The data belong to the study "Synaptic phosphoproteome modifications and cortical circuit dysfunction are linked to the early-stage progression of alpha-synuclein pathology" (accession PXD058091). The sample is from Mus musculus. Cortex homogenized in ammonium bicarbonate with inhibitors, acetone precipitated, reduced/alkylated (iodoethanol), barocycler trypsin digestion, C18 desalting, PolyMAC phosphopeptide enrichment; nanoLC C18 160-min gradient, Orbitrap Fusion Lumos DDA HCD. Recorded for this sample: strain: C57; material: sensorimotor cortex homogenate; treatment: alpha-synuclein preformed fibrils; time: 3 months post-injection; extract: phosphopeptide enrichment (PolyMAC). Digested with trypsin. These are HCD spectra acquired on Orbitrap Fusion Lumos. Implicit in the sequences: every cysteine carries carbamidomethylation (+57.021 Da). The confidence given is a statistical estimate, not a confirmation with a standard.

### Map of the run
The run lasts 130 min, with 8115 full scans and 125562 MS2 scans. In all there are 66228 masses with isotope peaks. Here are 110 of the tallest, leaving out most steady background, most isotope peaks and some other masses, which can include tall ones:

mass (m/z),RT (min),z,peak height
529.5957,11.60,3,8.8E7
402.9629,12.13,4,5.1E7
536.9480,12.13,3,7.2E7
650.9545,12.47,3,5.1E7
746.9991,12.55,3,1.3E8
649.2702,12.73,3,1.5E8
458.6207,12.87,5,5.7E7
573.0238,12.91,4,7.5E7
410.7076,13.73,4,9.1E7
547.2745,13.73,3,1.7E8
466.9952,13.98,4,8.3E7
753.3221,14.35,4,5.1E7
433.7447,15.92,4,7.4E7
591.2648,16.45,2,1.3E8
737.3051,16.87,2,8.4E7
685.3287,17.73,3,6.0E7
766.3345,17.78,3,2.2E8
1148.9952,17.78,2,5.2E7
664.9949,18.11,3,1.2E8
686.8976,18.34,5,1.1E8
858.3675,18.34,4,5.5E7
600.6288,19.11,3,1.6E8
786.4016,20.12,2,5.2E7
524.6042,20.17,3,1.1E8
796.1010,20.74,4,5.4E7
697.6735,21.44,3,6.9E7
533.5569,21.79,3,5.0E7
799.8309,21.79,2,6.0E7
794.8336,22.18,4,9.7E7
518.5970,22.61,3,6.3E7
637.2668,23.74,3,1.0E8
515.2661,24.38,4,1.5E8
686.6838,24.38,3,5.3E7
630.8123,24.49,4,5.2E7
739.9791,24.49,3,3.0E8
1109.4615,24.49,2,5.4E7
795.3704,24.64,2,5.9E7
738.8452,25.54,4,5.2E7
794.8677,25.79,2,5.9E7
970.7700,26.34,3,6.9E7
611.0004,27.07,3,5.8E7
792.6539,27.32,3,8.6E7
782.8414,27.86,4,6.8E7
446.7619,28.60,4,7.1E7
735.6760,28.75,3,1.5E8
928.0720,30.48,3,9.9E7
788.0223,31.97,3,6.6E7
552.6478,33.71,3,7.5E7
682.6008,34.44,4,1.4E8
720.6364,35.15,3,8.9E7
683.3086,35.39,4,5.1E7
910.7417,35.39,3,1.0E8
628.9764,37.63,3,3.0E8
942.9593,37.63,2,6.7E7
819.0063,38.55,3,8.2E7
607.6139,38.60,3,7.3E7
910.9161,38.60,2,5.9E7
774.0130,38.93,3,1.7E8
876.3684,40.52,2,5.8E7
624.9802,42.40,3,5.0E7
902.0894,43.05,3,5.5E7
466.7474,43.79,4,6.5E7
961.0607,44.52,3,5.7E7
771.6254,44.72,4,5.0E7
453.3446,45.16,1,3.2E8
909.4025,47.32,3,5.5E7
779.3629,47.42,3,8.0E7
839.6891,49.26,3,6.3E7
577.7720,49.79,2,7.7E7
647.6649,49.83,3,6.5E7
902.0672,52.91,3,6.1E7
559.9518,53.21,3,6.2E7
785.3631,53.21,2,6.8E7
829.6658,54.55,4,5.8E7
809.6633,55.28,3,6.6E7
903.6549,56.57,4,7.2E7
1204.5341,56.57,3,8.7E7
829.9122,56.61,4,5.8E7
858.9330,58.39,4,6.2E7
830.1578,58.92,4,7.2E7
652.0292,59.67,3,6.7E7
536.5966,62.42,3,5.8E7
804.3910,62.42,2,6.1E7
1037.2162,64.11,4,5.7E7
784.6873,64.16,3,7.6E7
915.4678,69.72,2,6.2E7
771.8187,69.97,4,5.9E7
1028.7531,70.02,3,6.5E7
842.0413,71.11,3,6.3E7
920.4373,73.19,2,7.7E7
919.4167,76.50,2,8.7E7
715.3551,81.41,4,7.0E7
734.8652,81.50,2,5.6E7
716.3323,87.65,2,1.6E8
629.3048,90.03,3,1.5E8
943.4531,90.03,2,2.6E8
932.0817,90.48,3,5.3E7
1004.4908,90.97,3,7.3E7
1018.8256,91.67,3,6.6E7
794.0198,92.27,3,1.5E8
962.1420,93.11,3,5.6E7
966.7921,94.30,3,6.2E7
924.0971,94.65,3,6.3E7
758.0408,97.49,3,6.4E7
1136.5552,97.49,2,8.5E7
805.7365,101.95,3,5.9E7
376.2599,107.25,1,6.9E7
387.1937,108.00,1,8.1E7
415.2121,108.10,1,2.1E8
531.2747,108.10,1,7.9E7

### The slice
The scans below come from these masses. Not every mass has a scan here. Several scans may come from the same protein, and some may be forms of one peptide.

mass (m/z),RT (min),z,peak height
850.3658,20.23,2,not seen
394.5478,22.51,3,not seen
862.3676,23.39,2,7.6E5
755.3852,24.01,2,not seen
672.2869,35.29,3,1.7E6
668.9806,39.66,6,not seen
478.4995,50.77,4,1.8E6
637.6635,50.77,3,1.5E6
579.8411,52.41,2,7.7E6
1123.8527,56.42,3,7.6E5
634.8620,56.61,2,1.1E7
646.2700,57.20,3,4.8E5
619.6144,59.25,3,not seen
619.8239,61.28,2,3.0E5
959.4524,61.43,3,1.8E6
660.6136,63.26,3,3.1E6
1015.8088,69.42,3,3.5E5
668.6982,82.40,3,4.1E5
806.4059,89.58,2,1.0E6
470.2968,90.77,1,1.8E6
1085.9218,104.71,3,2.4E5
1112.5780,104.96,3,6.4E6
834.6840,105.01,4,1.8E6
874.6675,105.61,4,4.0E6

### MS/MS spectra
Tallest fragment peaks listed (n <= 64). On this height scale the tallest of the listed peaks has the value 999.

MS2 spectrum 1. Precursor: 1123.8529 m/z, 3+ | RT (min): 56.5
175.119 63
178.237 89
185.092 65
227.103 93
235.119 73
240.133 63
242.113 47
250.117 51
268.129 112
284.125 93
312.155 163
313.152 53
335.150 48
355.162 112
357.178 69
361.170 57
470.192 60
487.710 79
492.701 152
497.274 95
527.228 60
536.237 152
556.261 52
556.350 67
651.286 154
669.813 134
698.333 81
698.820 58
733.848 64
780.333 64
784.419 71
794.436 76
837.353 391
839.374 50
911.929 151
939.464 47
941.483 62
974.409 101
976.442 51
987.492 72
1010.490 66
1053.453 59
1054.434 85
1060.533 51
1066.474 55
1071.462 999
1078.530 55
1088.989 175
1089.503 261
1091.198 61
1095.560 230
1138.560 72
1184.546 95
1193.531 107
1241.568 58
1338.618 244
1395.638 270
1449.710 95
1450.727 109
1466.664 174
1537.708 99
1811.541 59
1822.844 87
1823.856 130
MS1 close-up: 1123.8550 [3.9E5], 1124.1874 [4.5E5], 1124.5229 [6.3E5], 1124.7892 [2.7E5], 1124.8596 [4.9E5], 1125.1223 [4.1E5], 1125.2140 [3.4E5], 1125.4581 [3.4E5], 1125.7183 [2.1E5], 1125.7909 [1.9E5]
Peak annotations: 175.119 is y1, 335.150 is y2, 651.286 is y6, 780.333 is y7, 837.353 is y8, 974.409 is y9, 487.710 is y9(2+), 1071.462 is y10, 536.237 is y10(2+), 1184.546 is y11, 1241.568 is y12, 1338.618 is y13, 669.813 is y13(2+), 1395.638 is y14, 698.333 is y14(2+), 1466.664 is y15, 733.848 is y15(2+), 1537.708 is y16, 1822.844 is y19, 911.929 is y19(2+), 1088.989 is y23(2+), 1078.530 is b10, 1193.531 is b11, 1053.453 is y10-H2O, 1054.434 is y10-NH3, 527.228 is y10-H2O(2+), 312.155 is b3-H3PO4, 497.274 is b5-H3PO4, 794.436 is b8-H3PO4, 1095.560 is b11-H3PO4, 1449.710 is b15-H3PO4, 1091.198 is precursor-H3PO4(3+), 185.092 is internal PS, 227.103 is internal PE, 235.119 is internal PH, 242.113 is internal GPS, 284.125 is internal PEG, 313.152 is internal GAPS, 355.162 is internal PEGA, 357.178 is internal APST, 1823.856 is y19 isotope
Call: S(+79.97)LEKGPSLSVDPEGAPSTAAGPGLPHGEGSTACR
Probability correct: 0.65
Could also be: SLEKGPS(+79.97)LSVDPEGAPSTAAGPGLPHGEGSTACR (confidence 0.20); SLEKGPSLS(+79.97)VDPEGAPSTAAGPGLPHGEGSTACR (confidence 0.10)

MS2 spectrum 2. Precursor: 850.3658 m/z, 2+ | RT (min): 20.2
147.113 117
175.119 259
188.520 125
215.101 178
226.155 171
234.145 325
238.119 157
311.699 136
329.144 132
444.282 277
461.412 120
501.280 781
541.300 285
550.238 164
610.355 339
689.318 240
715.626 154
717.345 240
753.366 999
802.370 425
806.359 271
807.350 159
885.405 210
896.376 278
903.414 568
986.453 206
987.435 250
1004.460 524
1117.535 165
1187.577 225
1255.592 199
Peak annotations: 175.119 is y1, 501.280 is y4, 717.345 is y6, 903.414 is y8, 1004.460 is y9, 1117.535 is y10, 215.101 is b2, 329.144 is b3, 986.453 is y9-H2O, 987.435 is y9-NH3, 1187.577 is y11-NH3, 885.405 is b9-H3PO4
Call: VDNS(+79.97)SLTGESEPQTR
Probability correct: 0.55
Could also be: VDNSS(+79.97)LTGESEPQTR (confidence 0.45)

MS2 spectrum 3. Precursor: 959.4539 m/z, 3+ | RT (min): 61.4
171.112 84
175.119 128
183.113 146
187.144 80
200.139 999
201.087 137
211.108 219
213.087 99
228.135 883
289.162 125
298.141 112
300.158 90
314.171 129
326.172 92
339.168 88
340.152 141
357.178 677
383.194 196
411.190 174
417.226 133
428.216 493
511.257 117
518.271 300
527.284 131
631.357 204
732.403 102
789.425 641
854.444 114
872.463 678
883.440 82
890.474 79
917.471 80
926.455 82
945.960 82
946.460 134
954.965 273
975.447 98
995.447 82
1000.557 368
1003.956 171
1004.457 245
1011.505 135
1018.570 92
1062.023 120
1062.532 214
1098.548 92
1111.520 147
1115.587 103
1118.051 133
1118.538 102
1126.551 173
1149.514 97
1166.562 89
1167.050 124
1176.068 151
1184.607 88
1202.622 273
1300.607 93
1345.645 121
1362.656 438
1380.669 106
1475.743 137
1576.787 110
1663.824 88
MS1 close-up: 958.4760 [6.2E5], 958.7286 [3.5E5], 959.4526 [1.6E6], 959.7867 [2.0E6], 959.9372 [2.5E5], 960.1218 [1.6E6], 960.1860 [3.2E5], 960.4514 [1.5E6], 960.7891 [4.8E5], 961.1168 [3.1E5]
Peak annotations: 175.119 is y1, 289.162 is y2, 417.226 is y3, 518.271 is y4, 631.357 is y5, 732.403 is y6, 789.425 is y7, 1098.548 is y9, 1300.607 is y11, 975.447 is y17(2+), 1003.956 is y18(2+), 228.135 is b2, 357.178 is b3, 428.216 is b4, 527.284 is b5, 872.463 is y8-H3PO4, 1000.557 is y9-H3PO4, 1115.587 is y10-H3PO4, 1202.622 is y11-H3PO4, 1362.656 is y12-H3PO4, 1475.743 is y13-H3PO4, 1576.787 is y14-H3PO4, 1663.824 is y15-H3PO4, 926.455 is y17-H3PO4(2+), 954.965 is y18-H3PO4(2+), 995.447 is y18-NH3(2+), 1011.505 is y19-H3PO4(2+), 1062.023 is y20-H3PO4(2+), 1126.551 is y21-H3PO4(2+), 1167.050 is y21-NH3(2+), 1176.068 is y22-H3PO4(2+), 211.108 is b2-NH3, 339.168 is b3-H2O, 340.152 is b3-NH3, 411.190 is b4-NH3, 1184.607 is b12-H2O, 200.139 is a2, 171.112 is internal AV, 201.087 is internal EA, 300.158 is internal EAV, 314.171 is internal LEA, 1004.457 is y18(2+) isotope, 1062.532 is y20-H3PO4(2+) isotope
Call: NLEAVETLGSTSTICSDKT(+79.97)GTLTQNR
Probability correct: 0.80
Could also be: NLEAVETLGSTSTICS(+79.97)DKTGTLTQNR (confidence 0.15)

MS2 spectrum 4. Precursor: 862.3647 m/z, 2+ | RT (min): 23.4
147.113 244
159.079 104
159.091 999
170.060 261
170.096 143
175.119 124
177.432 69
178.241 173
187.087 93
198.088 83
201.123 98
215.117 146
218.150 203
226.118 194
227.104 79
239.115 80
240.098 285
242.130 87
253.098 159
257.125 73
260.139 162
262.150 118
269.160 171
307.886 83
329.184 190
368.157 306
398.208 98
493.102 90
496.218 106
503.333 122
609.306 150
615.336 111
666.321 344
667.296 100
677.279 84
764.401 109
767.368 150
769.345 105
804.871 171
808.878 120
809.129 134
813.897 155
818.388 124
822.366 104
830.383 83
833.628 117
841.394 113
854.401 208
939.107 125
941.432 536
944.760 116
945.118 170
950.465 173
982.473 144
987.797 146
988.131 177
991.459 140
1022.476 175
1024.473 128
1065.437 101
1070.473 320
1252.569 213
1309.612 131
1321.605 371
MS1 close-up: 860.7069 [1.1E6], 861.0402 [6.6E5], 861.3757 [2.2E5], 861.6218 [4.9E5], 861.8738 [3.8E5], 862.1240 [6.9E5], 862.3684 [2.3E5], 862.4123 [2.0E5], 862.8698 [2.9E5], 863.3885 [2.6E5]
Peak annotations: 175.119 is y1, 262.150 is y2, 609.306 is y5, 666.321 is y6, 767.368 is y7, 854.401 is y8, 941.432 is y9, 1070.473 is y10, 159.079 is b2
Call: ASQSS(+79.97)LESSTGPSYSR
Probability correct: 0.65
Could also be: ASQS(+79.97)SLESSTGPSYSR (confidence 0.30)

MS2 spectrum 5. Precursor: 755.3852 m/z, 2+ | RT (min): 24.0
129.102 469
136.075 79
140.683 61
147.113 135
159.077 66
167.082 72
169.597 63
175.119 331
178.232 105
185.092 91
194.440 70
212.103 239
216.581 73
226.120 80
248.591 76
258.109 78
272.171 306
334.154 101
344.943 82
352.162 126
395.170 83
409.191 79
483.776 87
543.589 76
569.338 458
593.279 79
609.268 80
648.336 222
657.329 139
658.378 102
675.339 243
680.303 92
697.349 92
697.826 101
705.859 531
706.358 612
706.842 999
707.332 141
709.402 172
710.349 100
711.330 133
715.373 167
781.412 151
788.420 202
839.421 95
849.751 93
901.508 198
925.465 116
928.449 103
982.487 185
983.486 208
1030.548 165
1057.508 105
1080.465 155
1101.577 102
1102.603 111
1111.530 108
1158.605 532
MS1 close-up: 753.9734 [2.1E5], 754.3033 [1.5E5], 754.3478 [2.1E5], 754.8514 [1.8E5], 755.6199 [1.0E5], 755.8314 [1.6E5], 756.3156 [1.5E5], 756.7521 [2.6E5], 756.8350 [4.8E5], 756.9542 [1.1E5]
Peak annotations: 175.119 is y1, 675.339 is y6, 788.420 is y7, 901.508 is y8, 1030.548 is y9, 1101.577 is y10, 1158.605 is y11, 648.336 is y12(2+), 705.859 is y13(2+), 352.162 is b3, 409.191 is b4, 609.268 is b6, 657.329 is y6-H2O, 697.349 is y13-NH3(2+), 334.154 is b3-H2O, 258.109 is internal GAE, 706.358 is y13(2+) isotope
Call: VDHGAEIITQSPSR
Probability correct: 0.99

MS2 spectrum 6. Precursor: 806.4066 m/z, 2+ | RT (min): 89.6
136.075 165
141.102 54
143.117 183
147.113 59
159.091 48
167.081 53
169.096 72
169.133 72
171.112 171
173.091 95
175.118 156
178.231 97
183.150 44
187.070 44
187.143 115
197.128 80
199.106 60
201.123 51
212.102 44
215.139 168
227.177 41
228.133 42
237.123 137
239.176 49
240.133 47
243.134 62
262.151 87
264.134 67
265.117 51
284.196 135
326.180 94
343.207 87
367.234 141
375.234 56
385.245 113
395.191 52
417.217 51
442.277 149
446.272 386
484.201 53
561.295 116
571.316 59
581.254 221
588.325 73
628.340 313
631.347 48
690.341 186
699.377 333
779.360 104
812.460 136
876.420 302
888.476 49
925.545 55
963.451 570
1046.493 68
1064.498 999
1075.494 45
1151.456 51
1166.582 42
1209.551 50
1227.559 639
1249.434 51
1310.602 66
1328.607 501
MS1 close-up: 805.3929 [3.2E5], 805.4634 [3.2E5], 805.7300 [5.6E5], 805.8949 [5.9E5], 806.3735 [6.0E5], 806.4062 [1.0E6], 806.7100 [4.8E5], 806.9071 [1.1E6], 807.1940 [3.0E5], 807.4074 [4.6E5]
Peak annotations: 175.118 is y1, 262.151 is y2, 375.234 is y3, 446.272 is y4, 561.295 is y5, 690.341 is y6, 876.420 is y7, 963.451 is y8, 1064.498 is y9, 1227.559 is y10, 1328.607 is y11, 171.112 is b2, 284.196 is b3, 385.245 is b4, 1046.493 is y9-H2O, 1209.551 is y10-H2O, 1310.602 is y11-H2O, 367.234 is b4-H2O, 631.347 is b6-H2O, 143.117 is a2, 187.070 is internal DA, 187.143 is internal LT-CO, 197.128 is internal LT-H2O, 201.123 is internal LS, 215.139 is internal LT, 227.177 is internal LL, 237.123 is internal TY-CO, 265.117 is internal TY, 136.075 is immonium Y, 159.091 is immonium W
Call: GLLTYTSWEDALSR
Probability correct: 0.99

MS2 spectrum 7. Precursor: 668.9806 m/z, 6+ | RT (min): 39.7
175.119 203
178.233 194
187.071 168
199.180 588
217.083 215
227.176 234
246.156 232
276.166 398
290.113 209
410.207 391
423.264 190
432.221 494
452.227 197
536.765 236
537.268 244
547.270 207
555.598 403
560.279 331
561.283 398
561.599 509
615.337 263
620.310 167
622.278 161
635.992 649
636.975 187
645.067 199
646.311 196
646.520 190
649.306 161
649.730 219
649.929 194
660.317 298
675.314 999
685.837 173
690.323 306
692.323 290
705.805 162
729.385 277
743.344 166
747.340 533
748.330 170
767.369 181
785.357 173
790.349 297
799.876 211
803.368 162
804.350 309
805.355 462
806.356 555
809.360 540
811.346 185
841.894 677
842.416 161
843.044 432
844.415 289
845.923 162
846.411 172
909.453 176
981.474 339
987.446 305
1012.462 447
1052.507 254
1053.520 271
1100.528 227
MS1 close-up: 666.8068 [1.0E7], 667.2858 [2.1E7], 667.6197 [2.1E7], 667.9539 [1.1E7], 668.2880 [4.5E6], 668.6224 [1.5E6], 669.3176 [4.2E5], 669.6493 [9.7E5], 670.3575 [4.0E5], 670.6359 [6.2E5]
Peak annotations: 175.119 is y1, 276.166 is y2, 615.337 is y5, 729.385 is y6, 844.415 is y7, 981.474 is y8, 1012.462 is y17(2+), 675.314 is y17(3+), 747.340 is y19(3+), 790.349 is y20(3+), 809.360 is y21(3+), 843.044 is y22(3+), 227.176 is b2, 199.180 is a2
Call: IISAHGCKVDNSSLTGESEPQTRSPDCTHDNPLETR
Probability correct: 0.90

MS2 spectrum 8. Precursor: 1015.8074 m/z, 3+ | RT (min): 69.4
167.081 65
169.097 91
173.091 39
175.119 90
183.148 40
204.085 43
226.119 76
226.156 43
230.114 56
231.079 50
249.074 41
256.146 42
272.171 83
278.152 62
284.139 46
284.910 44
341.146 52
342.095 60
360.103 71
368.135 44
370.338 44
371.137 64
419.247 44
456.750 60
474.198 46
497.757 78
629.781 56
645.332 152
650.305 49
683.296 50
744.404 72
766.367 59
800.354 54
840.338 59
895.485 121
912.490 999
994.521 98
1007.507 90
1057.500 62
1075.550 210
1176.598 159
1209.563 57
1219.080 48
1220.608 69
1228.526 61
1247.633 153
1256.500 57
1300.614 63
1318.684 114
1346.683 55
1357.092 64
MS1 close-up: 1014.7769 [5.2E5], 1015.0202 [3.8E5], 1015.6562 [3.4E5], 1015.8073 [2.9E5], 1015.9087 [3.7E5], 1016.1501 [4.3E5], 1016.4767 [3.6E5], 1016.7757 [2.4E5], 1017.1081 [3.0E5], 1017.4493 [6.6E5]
Peak annotations: 175.119 is y1, 272.171 is y2, 645.332 is y6, 744.404 is y7, 912.490 is y9, 456.750 is y9(2+), 1075.550 is y10, 1176.598 is y11, 1247.633 is y12, 1318.684 is y13, 341.146 is b3-H2O, 169.097 is internal PA, 173.091 is internal AT, 226.119 is internal QP, 226.156 is internal PK, 230.114 is internal TQ, 256.146 is internal PW-CO, 284.139 is internal PW
Call: ETQPWSS(+79.97)PKGSEGYLAATYPAVGQTSPR
Probability correct: 0.55
Could also be: ETQPWS(+79.97)SPKGSEGYLAATYPAVGQTSPR (confidence 0.15); ETQPWSSPKGS(+79.97)EGYLAATYPAVGQTSPR (confidence 0.10); ETQPWSSPKGSEGY(+79.97)LAATYPAVGQTSPR (confidence 0.05)

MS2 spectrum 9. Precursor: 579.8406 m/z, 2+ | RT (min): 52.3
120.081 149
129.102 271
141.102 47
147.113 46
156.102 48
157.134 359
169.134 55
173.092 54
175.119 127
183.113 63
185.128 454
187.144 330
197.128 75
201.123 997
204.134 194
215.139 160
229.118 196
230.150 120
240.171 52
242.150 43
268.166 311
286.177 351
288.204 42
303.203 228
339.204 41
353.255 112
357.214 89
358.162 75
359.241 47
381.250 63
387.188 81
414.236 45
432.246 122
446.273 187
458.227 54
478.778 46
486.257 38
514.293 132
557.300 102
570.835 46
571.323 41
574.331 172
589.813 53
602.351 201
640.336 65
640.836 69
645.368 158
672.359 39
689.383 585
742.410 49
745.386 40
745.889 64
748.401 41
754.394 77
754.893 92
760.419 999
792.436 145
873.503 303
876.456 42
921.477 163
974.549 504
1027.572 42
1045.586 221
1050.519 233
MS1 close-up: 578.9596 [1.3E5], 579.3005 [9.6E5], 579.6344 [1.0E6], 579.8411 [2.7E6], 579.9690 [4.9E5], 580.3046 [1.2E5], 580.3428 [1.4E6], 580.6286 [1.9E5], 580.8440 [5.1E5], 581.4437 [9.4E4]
Peak annotations: 147.113 is y1, 204.134 is y2, 303.203 is y3, 432.246 is y4, 602.351 is y6, 689.383 is y7, 760.419 is y8, 873.503 is y9, 974.549 is y10, 1045.586 is y11, 185.128 is b2, 286.177 is b3, 129.102 is y1-H2O, 414.236 is y4-H2O, 672.359 is y7-NH3, 742.410 is y8-H2O, 478.778 is y10-H2O(2+), 1027.572 is y11-H2O, 514.293 is y11-H2O(2+), 268.166 is b3-H2O, 381.250 is b4-H2O, 157.134 is a2, 570.835 is precursor-H2O(2+), 571.323 is precursor-NH3(2+), 173.092 is internal AT, 187.144 is internal TL-CO, 197.128 is internal TL-H2O, 201.123 is internal EV-CO, 215.139 is internal TL, 229.118 is internal EV, 357.214 is internal ATLA, 387.188 is internal SGLE
Call: IATLASGLEVGK
Probability correct: 0.99

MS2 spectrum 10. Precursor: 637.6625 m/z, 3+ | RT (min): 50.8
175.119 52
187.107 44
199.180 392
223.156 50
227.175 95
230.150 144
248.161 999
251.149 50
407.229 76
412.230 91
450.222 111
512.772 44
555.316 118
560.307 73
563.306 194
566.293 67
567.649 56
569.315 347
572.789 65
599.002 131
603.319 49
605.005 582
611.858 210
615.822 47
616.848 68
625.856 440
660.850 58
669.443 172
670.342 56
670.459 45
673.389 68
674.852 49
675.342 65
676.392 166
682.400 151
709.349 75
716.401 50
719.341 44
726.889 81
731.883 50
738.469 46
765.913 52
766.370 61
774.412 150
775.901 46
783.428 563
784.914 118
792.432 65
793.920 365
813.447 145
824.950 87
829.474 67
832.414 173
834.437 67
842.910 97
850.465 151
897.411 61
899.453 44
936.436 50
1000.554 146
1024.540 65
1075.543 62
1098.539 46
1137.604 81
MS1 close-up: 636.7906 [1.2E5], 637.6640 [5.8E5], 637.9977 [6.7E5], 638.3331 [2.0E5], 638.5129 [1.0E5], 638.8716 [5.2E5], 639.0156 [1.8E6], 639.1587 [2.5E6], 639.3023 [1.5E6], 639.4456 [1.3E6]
Peak annotations: 248.161 is y2, 450.222 is y4, 563.306 is y5, 676.392 is y6, 813.447 is y7, 407.229 is y7(2+), 1075.543 is y9, 842.910 is y14(2+), 899.453 is y15(2+), 227.175 is b2, 669.443 is b6, 1098.539 is b9, 674.852 is b11(2+), 832.414 is b14(2+), 230.150 is y2-H2O, 572.789 is y10-H3PO4(2+), 793.920 is y14-H3PO4(2+), 850.465 is y15-H3PO4(2+), 738.469 is b7-H3PO4, 1000.554 is b9-H3PO4, 1137.604 is b10-H3PO4, 569.315 is b10-H3PO4(2+), 625.856 is b11-H3PO4(2+), 682.400 is b12-H3PO4(2+), 783.428 is b14-H3PO4(2+), 199.180 is a2, 605.005 is precursor-H3PO4(3+), 223.156 is internal HL-CO, 251.149 is internal HL
Call: LLGTRKS(+79.97)FDHLISDTK
Probability correct: 0.98

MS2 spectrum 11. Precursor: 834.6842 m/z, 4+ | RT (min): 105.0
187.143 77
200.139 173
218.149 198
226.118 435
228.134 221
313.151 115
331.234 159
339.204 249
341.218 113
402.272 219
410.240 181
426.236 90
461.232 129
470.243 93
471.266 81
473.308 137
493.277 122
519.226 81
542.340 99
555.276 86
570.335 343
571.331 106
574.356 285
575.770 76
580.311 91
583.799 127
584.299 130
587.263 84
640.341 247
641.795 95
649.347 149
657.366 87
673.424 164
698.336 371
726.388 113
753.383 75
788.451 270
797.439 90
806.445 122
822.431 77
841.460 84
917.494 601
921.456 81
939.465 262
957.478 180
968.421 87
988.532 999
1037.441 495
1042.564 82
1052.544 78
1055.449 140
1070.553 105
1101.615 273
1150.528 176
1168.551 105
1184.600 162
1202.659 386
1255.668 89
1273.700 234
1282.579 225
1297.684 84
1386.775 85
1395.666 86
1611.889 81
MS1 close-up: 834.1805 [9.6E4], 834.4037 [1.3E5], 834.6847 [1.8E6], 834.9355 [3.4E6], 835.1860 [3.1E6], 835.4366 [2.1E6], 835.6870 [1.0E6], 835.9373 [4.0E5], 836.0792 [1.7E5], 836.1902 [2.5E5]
Peak annotations: 218.149 is y2, 331.234 is y3, 402.272 is y4, 473.308 is y5, 574.356 is y6, 673.424 is y7, 788.451 is y8, 917.494 is y9, 988.532 is y10, 1101.615 is y11, 1202.659 is y12, 1273.700 is y13, 1386.775 is y14, 1611.889 is y16, 806.445 is y16(2+), 471.266 is b4, 570.335 is b5, 657.366 is b6, 968.421 is b9, 1055.449 is b10, 1282.579 is b12, 641.795 is b12(2+), 1395.666 is b13, 698.336 is b13(2+), 200.139 is y2-H2O, 797.439 is y16-H2O(2+), 841.460 is y17-NH3(2+), 640.341 is b6-NH3, 726.388 is b7-H3PO4, 957.478 is b10-H3PO4, 1037.441 is b10-H2O, 519.226 is b10-H2O(2+), 1070.553 is b11-H3PO4, 1150.528 is b11-H2O, 575.770 is b11-H2O(2+), 1184.600 is b12-H3PO4, 1297.684 is b13-H3PO4, 649.347 is b13-H3PO4(2+), 542.340 is a5, 226.118 is internal PQ, 228.134 is internal IN, 313.151 is internal SPQ, 339.204 is internal PQL, 341.218 is internal INL, 410.240 is internal PQLA, 426.236 is internal SPQL
Call: RLSNVSS(+79.97)SGSINLLESPQLATLAEDVTAALAK
Probability correct: 0.60
Could also be: RLSNVSSS(+79.97)GSINLLESPQLATLAEDVTAALAK (confidence 0.35)

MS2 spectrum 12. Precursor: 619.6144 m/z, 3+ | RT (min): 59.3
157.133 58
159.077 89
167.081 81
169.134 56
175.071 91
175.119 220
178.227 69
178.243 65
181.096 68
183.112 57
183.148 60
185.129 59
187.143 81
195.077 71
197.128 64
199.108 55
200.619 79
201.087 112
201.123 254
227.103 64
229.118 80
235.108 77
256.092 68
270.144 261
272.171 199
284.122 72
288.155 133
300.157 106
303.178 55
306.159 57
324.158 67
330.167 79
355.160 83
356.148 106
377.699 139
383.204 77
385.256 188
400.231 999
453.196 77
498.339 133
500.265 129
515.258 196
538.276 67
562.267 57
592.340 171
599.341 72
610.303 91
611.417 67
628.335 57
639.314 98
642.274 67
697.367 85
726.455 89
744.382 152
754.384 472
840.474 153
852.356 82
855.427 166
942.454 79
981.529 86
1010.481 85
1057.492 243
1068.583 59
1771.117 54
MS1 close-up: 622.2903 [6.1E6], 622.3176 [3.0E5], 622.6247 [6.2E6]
Peak annotations: 175.119 is y1, 303.178 is y2, 400.231 is y3, 200.619 is y3(2+), 515.258 is y4, 628.335 is y5, 852.356 is y7, 175.071 is b2, 288.155 is b3, 383.204 is y3-NH3, 306.159 is y5-NH3(2+), 697.367 is y6-H3PO4, 754.384 is y7-H3PO4, 377.699 is y7-H3PO4(2+), 855.427 is y8-H3PO4, 942.454 is y9-H3PO4, 1057.492 is y10-H3PO4, 270.144 is b3-H2O, 157.133 is internal LA-CO, 159.077 is internal TG, 183.112 is internal SL-H2O, 185.129 is internal LA, 201.087 is internal AE, 201.123 is internal SL, 229.118 is internal LD, 330.167 is internal TLD
Call: SSLAETLDSTGS(+79.97)LDPQR
Probability correct: 0.99

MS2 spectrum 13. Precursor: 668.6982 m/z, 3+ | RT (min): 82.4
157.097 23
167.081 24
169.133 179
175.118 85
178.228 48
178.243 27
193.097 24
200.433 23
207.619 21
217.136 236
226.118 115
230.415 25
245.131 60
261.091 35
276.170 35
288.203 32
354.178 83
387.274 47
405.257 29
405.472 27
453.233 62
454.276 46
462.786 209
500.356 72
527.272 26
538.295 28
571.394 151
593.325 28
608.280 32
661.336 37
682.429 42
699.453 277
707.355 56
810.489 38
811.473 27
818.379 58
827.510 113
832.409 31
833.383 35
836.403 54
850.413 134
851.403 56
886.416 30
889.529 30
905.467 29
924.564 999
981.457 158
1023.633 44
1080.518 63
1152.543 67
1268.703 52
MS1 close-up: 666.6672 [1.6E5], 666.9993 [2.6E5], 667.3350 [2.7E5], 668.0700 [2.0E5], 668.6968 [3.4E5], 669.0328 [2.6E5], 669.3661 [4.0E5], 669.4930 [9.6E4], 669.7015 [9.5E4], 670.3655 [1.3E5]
Peak annotations: 175.118 is y1, 288.203 is y2, 387.274 is y3, 500.356 is y4, 571.394 is y5, 699.453 is y6, 827.510 is y7, 924.564 is y8, 462.786 is y8(2+), 1023.633 is y9, 245.131 is b2, 608.280 is b5, 850.413 is b7, 981.457 is b8, 1080.518 is b9, 682.429 is y6-NH3, 810.489 is y7-NH3, 454.276 is y8-NH3(2+), 832.409 is b7-H2O, 833.383 is b7-NH3, 217.136 is a2, 226.118 is internal PQ, 261.091 is internal ME, 276.170 is internal FK, 354.178 is internal PQQ, 538.295 is internal PQQAL
Call: IMESFKNMVPQQALVIR
Probability correct: 0.99

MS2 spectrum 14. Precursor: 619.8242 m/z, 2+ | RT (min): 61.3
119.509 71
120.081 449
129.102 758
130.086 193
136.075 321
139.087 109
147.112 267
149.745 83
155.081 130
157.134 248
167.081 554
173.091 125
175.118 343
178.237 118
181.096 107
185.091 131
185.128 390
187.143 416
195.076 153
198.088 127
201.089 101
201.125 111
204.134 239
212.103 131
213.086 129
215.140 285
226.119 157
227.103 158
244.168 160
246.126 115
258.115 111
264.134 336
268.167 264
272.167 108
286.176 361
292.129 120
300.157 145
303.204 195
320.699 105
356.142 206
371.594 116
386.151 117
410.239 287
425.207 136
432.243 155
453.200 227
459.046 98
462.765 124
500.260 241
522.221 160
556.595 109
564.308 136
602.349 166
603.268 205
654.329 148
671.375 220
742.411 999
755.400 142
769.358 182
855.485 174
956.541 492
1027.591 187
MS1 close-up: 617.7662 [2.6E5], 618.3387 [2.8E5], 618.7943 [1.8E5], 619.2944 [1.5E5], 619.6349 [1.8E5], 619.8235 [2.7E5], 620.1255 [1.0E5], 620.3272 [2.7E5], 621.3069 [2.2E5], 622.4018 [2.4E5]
Against scan 9, the neutral mass is about 79.97 Da heavier. Recurring here: scan 9's b2, b3, y1, y2, y3, y4 and y6.
Peak annotations: 147.112 is y1, 204.134 is y2, 303.204 is y3, 432.243 is y4, 602.349 is y6, 185.128 is b2, 286.176 is b3, 129.102 is y1-H2O, 130.086 is y1-NH3, 671.375 is y7-H3PO4, 742.411 is y8-H3PO4, 855.485 is y9-H3PO4, 956.541 is y10-H3PO4, 268.167 is b3-H2O, 157.134 is a2, 300.157 is internal GLE
Call: IATLAS(+79.97)GLEVGK
Probability correct: 0.99

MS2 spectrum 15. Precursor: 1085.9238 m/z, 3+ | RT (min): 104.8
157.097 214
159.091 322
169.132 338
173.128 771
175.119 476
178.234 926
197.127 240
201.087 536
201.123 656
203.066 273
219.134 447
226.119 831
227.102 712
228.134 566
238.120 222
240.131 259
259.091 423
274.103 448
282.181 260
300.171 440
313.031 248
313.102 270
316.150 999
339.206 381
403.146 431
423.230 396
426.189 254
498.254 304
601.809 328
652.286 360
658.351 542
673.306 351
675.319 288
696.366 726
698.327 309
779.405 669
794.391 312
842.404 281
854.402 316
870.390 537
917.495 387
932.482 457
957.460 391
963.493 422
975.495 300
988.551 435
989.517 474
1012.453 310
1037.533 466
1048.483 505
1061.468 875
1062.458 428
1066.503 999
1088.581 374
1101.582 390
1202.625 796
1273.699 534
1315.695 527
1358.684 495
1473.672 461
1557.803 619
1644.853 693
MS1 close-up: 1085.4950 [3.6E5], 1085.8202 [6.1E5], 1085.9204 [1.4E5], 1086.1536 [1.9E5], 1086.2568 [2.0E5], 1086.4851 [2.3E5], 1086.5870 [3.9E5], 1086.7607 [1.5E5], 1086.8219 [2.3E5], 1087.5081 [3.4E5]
Peak annotations: 917.495 is y9, 1273.699 is y13, 601.809 is b12(2+), 1315.695 is b13, 658.351 is b13(2+), 1644.853 is b16, 201.123 is y2-NH3, 316.150 is internal DVT
Call: RLSNVSSSGSINLLESPQLATLAEDVTAALAK
Probability correct: 0.90

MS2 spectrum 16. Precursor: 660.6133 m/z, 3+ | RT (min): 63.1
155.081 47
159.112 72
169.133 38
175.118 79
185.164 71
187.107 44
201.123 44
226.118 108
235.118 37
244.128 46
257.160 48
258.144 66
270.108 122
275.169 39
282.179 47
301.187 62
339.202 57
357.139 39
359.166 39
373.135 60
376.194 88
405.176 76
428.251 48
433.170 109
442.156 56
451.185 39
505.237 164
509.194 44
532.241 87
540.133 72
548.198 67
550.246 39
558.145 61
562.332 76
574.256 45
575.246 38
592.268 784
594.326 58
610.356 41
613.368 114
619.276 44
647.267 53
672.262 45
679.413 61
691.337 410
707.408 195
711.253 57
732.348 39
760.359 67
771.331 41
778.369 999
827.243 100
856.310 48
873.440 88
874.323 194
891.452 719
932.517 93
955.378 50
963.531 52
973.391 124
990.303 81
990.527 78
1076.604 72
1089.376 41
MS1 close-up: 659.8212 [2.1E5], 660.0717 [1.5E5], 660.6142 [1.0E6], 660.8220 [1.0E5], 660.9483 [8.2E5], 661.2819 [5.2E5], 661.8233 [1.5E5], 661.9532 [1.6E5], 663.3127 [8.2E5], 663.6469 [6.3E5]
Peak annotations: 175.118 is y1, 376.194 is y3, 505.237 is y4, 592.268 is y5, 691.337 is y6, 778.369 is y7, 891.452 is y8, 990.527 is y9, 558.145 is b5, 827.243 is b8, 990.303 is b9, 1089.376 is b10, 359.166 is y3-NH3, 574.256 is y5-H2O, 575.246 is y5-NH3, 760.359 is y7-H2O, 873.440 is y8-H2O, 373.135 is b4-H2O, 540.133 is b5-H2O, 155.081 is internal PG, 159.112 is internal SV-CO, 187.107 is internal SV, 201.123 is internal LS, 270.108 is internal PGD, 433.170 is internal PGDY, 532.241 is internal PGDYV
Call: DSSTS(+79.97)PGDYVLSVSENSR
Probability correct: 0.40
Could also be: DSS(+79.97)TSPGDYVLSVSENSR (confidence 0.25); DS(+79.97)STSPGDYVLSVSENSR (confidence 0.25); DSST(+79.97)SPGDYVLSVSENSR (confidence 0.10)

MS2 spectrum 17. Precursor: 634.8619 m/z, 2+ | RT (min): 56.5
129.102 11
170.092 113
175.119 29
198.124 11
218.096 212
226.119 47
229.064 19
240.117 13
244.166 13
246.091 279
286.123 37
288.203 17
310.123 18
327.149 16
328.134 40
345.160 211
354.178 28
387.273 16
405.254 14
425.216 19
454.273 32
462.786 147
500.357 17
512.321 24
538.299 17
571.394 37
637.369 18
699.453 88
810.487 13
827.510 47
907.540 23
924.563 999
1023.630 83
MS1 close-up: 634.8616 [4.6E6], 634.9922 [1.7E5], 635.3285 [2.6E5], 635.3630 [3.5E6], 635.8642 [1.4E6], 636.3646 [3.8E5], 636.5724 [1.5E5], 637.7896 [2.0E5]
Against scan 13, this peptide measures about 735.36 Da lighter. Shared peaks include that scan's y3, y4, y5, y6, y7, y8, y8(2+) and y9. Moved by the same mass: that scan's b8 to 246.091 (b2 here), b9 to 345.160 (b3 here).
Peak annotations: 175.119 is y1, 288.203 is y2, 387.273 is y3, 500.357 is y4, 571.394 is y5, 699.453 is y6, 827.510 is y7, 924.563 is y8, 462.786 is y8(2+), 1023.630 is y9, 512.321 is y9(2+), 246.091 is b2, 345.160 is b3, 810.487 is y7-NH3, 907.540 is y8-NH3, 454.273 is y8-NH3(2+), 229.064 is b2-NH3, 327.149 is b3-H2O, 328.134 is b3-NH3, 218.096 is a2, 198.124 is internal PQ-CO, 226.119 is internal PQ, 354.178 is internal PQQ, 425.216 is internal PQQA, 538.299 is internal PQQAL, 637.369 is internal PQQALV
Call: NMVPQQALVIR
Probability correct: 0.99

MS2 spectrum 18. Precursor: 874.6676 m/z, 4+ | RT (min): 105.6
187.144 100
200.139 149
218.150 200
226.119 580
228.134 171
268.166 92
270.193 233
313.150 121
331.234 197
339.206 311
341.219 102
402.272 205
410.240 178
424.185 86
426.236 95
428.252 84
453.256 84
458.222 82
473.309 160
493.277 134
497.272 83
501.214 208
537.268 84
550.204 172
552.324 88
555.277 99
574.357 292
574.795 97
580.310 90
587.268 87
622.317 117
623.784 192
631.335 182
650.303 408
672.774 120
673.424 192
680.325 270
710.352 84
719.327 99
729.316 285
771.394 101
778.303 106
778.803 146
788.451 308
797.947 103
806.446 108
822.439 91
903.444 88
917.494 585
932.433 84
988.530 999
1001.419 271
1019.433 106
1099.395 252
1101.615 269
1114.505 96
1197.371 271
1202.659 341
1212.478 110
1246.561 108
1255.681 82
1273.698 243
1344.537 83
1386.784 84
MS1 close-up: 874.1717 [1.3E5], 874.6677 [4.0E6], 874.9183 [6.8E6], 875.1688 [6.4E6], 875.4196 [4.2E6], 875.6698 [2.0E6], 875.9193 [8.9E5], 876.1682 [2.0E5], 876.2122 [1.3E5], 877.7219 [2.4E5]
Peak annotations: 218.150 is y2, 331.234 is y3, 402.272 is y4, 473.309 is y5, 574.357 is y6, 673.424 is y7, 788.451 is y8, 917.494 is y9, 988.530 is y10, 1101.615 is y11, 1202.659 is y12, 1273.698 is y13, 1386.784 is y14, 806.446 is y16(2+), 270.193 is b2, 650.303 is b5, 778.303 is b13(2+), 200.139 is y2-H2O, 1255.681 is y13-H2O, 453.256 is b4-H3PO4, 552.324 is b5-H3PO4, 719.327 is b6-H3PO4, 1197.371 is b10-H2O, 1344.537 is b12-H3PO4, 672.774 is b12-H3PO4(2+), 729.316 is b13-H3PO4(2+), 226.119 is internal PQ, 228.134 is internal IN, 313.150 is internal SPQ, 339.206 is internal PQL, 341.219 is internal INL, 410.240 is internal PQLA, 426.236 is internal SPQL, 428.252 is internal SINL, 778.803 is b13(2+) isotope
Call: RLS(+79.97)NVS(+79.97)S(+79.97)SGSINLLESPQLATLAEDVTAALAK
Probability correct: 0.40
Could also be: RLS(+79.97)NVS(+79.97)SS(+79.97)GSINLLESPQLATLAEDVTAALAK (confidence 0.30); RLS(+79.97)NVSS(+79.97)S(+79.97)GSINLLESPQLATLAEDVTAALAK (confidence 0.10); RLS(+79.97)NVS(+79.97)SSGS(+79.97)INLLESPQLATLAEDVTAALAK (confidence 0.10)

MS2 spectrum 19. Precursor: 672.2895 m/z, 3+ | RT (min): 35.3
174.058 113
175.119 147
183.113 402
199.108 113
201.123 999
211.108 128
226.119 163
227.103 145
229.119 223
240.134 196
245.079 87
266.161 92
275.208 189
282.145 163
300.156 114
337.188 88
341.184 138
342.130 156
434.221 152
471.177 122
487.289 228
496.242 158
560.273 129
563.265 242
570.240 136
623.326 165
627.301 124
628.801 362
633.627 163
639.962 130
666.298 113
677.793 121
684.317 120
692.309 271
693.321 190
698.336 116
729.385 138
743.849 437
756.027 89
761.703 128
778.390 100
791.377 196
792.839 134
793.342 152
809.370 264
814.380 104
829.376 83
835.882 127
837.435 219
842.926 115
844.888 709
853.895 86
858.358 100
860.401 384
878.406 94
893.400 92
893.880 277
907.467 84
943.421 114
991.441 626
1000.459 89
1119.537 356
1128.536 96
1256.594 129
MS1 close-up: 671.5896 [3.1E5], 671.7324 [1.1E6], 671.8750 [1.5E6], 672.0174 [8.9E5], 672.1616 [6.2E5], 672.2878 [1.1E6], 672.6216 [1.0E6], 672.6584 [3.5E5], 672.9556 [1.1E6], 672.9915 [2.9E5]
Peak annotations: 175.119 is y1, 434.221 is y3, 563.265 is y4, 692.309 is y5, 791.377 is y6, 677.793 is y10(2+), 792.839 is y12(2+), 858.358 is y13(2+), 893.880 is y14(2+), 943.421 is y15(2+), 229.119 is b2, 300.156 is b3, 860.401 is y7-H3PO4, 471.177 is y7-NH3(2+), 991.441 is y8-H3PO4, 1119.537 is y9-H3PO4, 560.273 is y9-H3PO4(2+), 1256.594 is y10-H3PO4, 628.801 is y10-H3PO4(2+), 693.321 is y11-H3PO4(2+), 743.849 is y12-H3PO4(2+), 809.370 is y13-H3PO4(2+), 844.888 is y14-H3PO4(2+), 211.108 is b2-H2O, 282.145 is b3-H2O, 201.123 is a2, 666.298 is precursor-H2O(3+), 266.161 is internal HK, 793.342 is y12(2+) isotope
Call: EVAMTEHKMS(+79.97)VEEVCR
Probability correct: 0.99

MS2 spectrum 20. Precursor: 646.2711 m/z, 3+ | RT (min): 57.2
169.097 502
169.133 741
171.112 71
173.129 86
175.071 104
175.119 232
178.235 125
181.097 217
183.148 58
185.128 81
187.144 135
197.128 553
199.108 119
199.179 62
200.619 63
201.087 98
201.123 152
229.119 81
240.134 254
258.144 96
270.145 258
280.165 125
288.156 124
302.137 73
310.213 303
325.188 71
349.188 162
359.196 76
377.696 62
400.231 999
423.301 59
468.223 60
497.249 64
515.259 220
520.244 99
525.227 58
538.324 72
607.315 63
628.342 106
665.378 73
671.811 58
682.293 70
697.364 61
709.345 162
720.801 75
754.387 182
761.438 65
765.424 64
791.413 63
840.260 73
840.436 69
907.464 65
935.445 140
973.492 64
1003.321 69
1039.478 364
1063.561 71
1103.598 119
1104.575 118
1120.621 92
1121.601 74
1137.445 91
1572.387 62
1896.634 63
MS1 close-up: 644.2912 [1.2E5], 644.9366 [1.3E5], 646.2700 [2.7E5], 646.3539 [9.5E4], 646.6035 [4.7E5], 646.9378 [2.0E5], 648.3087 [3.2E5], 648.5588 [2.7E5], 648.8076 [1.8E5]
Compared with scan 12, this peptide measures about 79.97 Da heavier. Recurring here: scan 12's b2, b3, y1, y3, y3(2+), y4 and y5.
Peak annotations: 175.119 is y1, 400.231 is y3, 200.619 is y3(2+), 515.259 is y4, 628.342 is y5, 175.071 is b2, 288.156 is b3, 359.196 is b4, 497.249 is y4-H2O, 697.364 is y6-H3PO4, 349.188 is y6-H3PO4(2+), 754.387 is y7-H3PO4, 377.696 is y7-H3PO4(2+), 270.145 is b3-H2O, 302.137 is internal AET
Call: SSLAETLDS(+79.97)TGS(+79.97)LDPQR
Probability correct: 0.70
Could also be: SSLAETLDST(+79.97)GS(+79.97)LDPQR (confidence 0.20); SSLAET(+79.97)LDSTGS(+79.97)LDPQR (confidence 0.10)

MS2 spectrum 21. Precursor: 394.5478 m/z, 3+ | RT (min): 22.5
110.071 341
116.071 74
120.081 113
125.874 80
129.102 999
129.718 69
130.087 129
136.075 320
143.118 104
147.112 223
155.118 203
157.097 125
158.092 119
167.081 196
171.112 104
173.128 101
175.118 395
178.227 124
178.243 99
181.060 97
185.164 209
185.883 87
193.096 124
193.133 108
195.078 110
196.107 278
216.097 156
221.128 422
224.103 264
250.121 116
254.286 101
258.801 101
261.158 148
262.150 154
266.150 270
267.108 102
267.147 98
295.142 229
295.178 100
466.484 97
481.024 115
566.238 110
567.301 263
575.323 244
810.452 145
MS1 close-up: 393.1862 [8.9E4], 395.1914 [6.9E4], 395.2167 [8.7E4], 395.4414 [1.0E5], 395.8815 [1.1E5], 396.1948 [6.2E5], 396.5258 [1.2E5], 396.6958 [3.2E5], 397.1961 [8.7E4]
Peak annotations: -
Call: none found

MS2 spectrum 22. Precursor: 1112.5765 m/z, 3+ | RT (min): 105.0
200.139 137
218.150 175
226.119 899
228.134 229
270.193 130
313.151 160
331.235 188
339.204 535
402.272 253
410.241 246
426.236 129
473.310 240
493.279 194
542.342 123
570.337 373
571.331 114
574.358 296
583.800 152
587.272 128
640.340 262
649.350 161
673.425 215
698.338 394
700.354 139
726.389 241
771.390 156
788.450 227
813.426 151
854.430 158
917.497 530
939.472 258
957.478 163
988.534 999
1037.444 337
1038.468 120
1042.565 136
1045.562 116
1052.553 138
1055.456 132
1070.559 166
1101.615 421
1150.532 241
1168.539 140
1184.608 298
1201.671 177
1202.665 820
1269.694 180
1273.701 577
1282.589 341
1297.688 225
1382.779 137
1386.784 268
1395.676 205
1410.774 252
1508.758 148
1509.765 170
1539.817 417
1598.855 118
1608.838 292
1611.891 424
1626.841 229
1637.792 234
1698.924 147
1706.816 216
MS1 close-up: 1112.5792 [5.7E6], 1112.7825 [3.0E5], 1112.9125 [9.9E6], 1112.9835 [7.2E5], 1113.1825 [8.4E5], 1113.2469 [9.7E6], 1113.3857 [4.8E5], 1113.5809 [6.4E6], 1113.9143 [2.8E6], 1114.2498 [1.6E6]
Peak annotations: 218.150 is y2, 331.235 is y3, 402.272 is y4, 473.310 is y5, 574.358 is y6, 673.425 is y7, 788.450 is y8, 917.497 is y9, 988.534 is y10, 1101.615 is y11, 1202.665 is y12, 1273.701 is y13, 1386.784 is y14, 1611.891 is y16, 1698.924 is y17, 270.193 is b2, 570.337 is b5, 1055.456 is b10, 1168.539 is b11, 1282.589 is b12, 1395.676 is b13, 698.338 is b13(2+), 1508.758 is b14, 1637.792 is b15, 200.139 is y2-H2O, 640.340 is b6-NH3, 726.389 is b7-H3PO4, 813.426 is b8-H3PO4, 957.478 is b10-H3PO4, 1037.444 is b10-H2O, 1070.559 is b11-H3PO4, 1150.532 is b11-H2O, 1184.608 is b12-H3PO4, 1297.688 is b13-H3PO4, 649.350 is b13-H3PO4(2+), 1410.774 is b14-H3PO4, 1539.817 is b15-H3PO4, 1626.841 is b16-H3PO4, 1706.816 is b16-H2O, 542.342 is a5, 226.119 is internal PQ, 228.134 is internal IN, 313.151 is internal SPQ, 339.204 is internal PQL, 410.241 is internal PQLA, 426.236 is internal SPQL, 1509.765 is b14 isotope
Call: RLSNVSS(+79.97)SGSINLLESPQLATLAEDVTAALAK
Probability correct: 0.35
Could also be: RLSNVSSS(+79.97)GSINLLESPQLATLAEDVTAALAK (confidence 0.35); RLSNVS(+79.97)SSGSINLLESPQLATLAEDVTAALAK (confidence 0.25)

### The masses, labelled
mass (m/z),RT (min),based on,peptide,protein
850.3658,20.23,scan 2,VDNS(+79.97)SLTGESEPQTR (site uncertain),Atp1a3 (or a close relative)
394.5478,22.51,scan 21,unassigned,-
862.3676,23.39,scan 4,ASQSS(+79.97)LESSTGPSYSR (site uncertain),Rims2
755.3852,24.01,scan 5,VDHGAEIITQSPSR,Map2
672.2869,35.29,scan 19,EVAMTEHKMS(+79.97)VEEVCR,Atp1a3
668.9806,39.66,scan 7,IISAHGCKVDNSSLTGESEPQTRSPDCTHDNPLETR,Atp1a3
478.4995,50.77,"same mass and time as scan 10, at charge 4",LLGTRKS(+79.97)FDHLISDTK,Nf1
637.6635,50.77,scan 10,LLGTRKS(+79.97)FDHLISDTK,Nf1
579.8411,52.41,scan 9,IATLASGLEVGK,Atp1a3
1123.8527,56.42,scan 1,S(+79.97)LEKGPSLSVDPEGAPSTAAGPGLPHGEGSTACR (site uncertain),Cacna1b
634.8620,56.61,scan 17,NMVPQQALVIR,Atp1a3 (or a close relative)
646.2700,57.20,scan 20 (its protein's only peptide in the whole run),SSLAETLDS(+79.97)TGS(+79.97)LDPQR (site uncertain),Slc23a2 (rests on one peptide)
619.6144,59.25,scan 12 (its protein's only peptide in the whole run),SSLAETLDSTGS(+79.97)LDPQR,Slc23a2 (rests on one peptide)
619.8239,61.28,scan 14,IATLAS(+79.97)GLEVGK,Atp1a3
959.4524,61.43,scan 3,NLEAVETLGSTSTICSDKT(+79.97)GTLTQNR (site uncertain),Atp1a3 (or a close relative)
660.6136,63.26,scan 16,DSSTS(+79.97)PGDYVLSVSENSR (site uncertain),Crk
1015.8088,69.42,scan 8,ETQPWSS(+79.97)PKGSEGYLAATYPAVGQTSPR (site uncertain),Nf1
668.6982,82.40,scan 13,IMESFKNMVPQQALVIR,Atp1a3 (or a close relative)
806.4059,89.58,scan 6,GLLTYTSWEDALSR,Ndufs1
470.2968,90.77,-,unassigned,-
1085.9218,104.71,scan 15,RLSNVSSSGSINLLESPQLATLAEDVTAALAK,Map2
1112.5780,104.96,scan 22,RLSNVSS(+79.97)SGSINLLESPQLATLAEDVTAALAK (site uncertain),Map2
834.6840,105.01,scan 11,RLSNVSS(+79.97)SGSINLLESPQLATLAEDVTAALAK (site uncertain),Map2
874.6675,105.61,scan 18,RLS(+79.97)NVS(+79.97)S(+79.97)SGSINLLESPQLATLAEDVTAALAK (site uncertain),Map2

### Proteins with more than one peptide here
- Scans 2, 3, 7, 9, 13, 14, 17 and 19: 7 peptides of Sodium/potassium-transporting ATPase subunit alpha-3 (Atp1a3, Q6PIC6). These scans cover residues 28-43, 147-163, 195-230, 260-271 and 350-375 of its 1013 residues. 4 of the peptides could also come from a close relative.
- Scans 5, 11, 15, 18 and 22: 2 peptides of Microtubule-associated protein 2 (Map2, P20357). These scans cover residues 1773-1786 and 1794-1825 of its 1828 residues.
- Scans 8 and 10: 2 peptides of Neurofibromin (Nf1, Q04690). These scans cover residues 2492-2519 and 2539-2554 of its 2841 residues.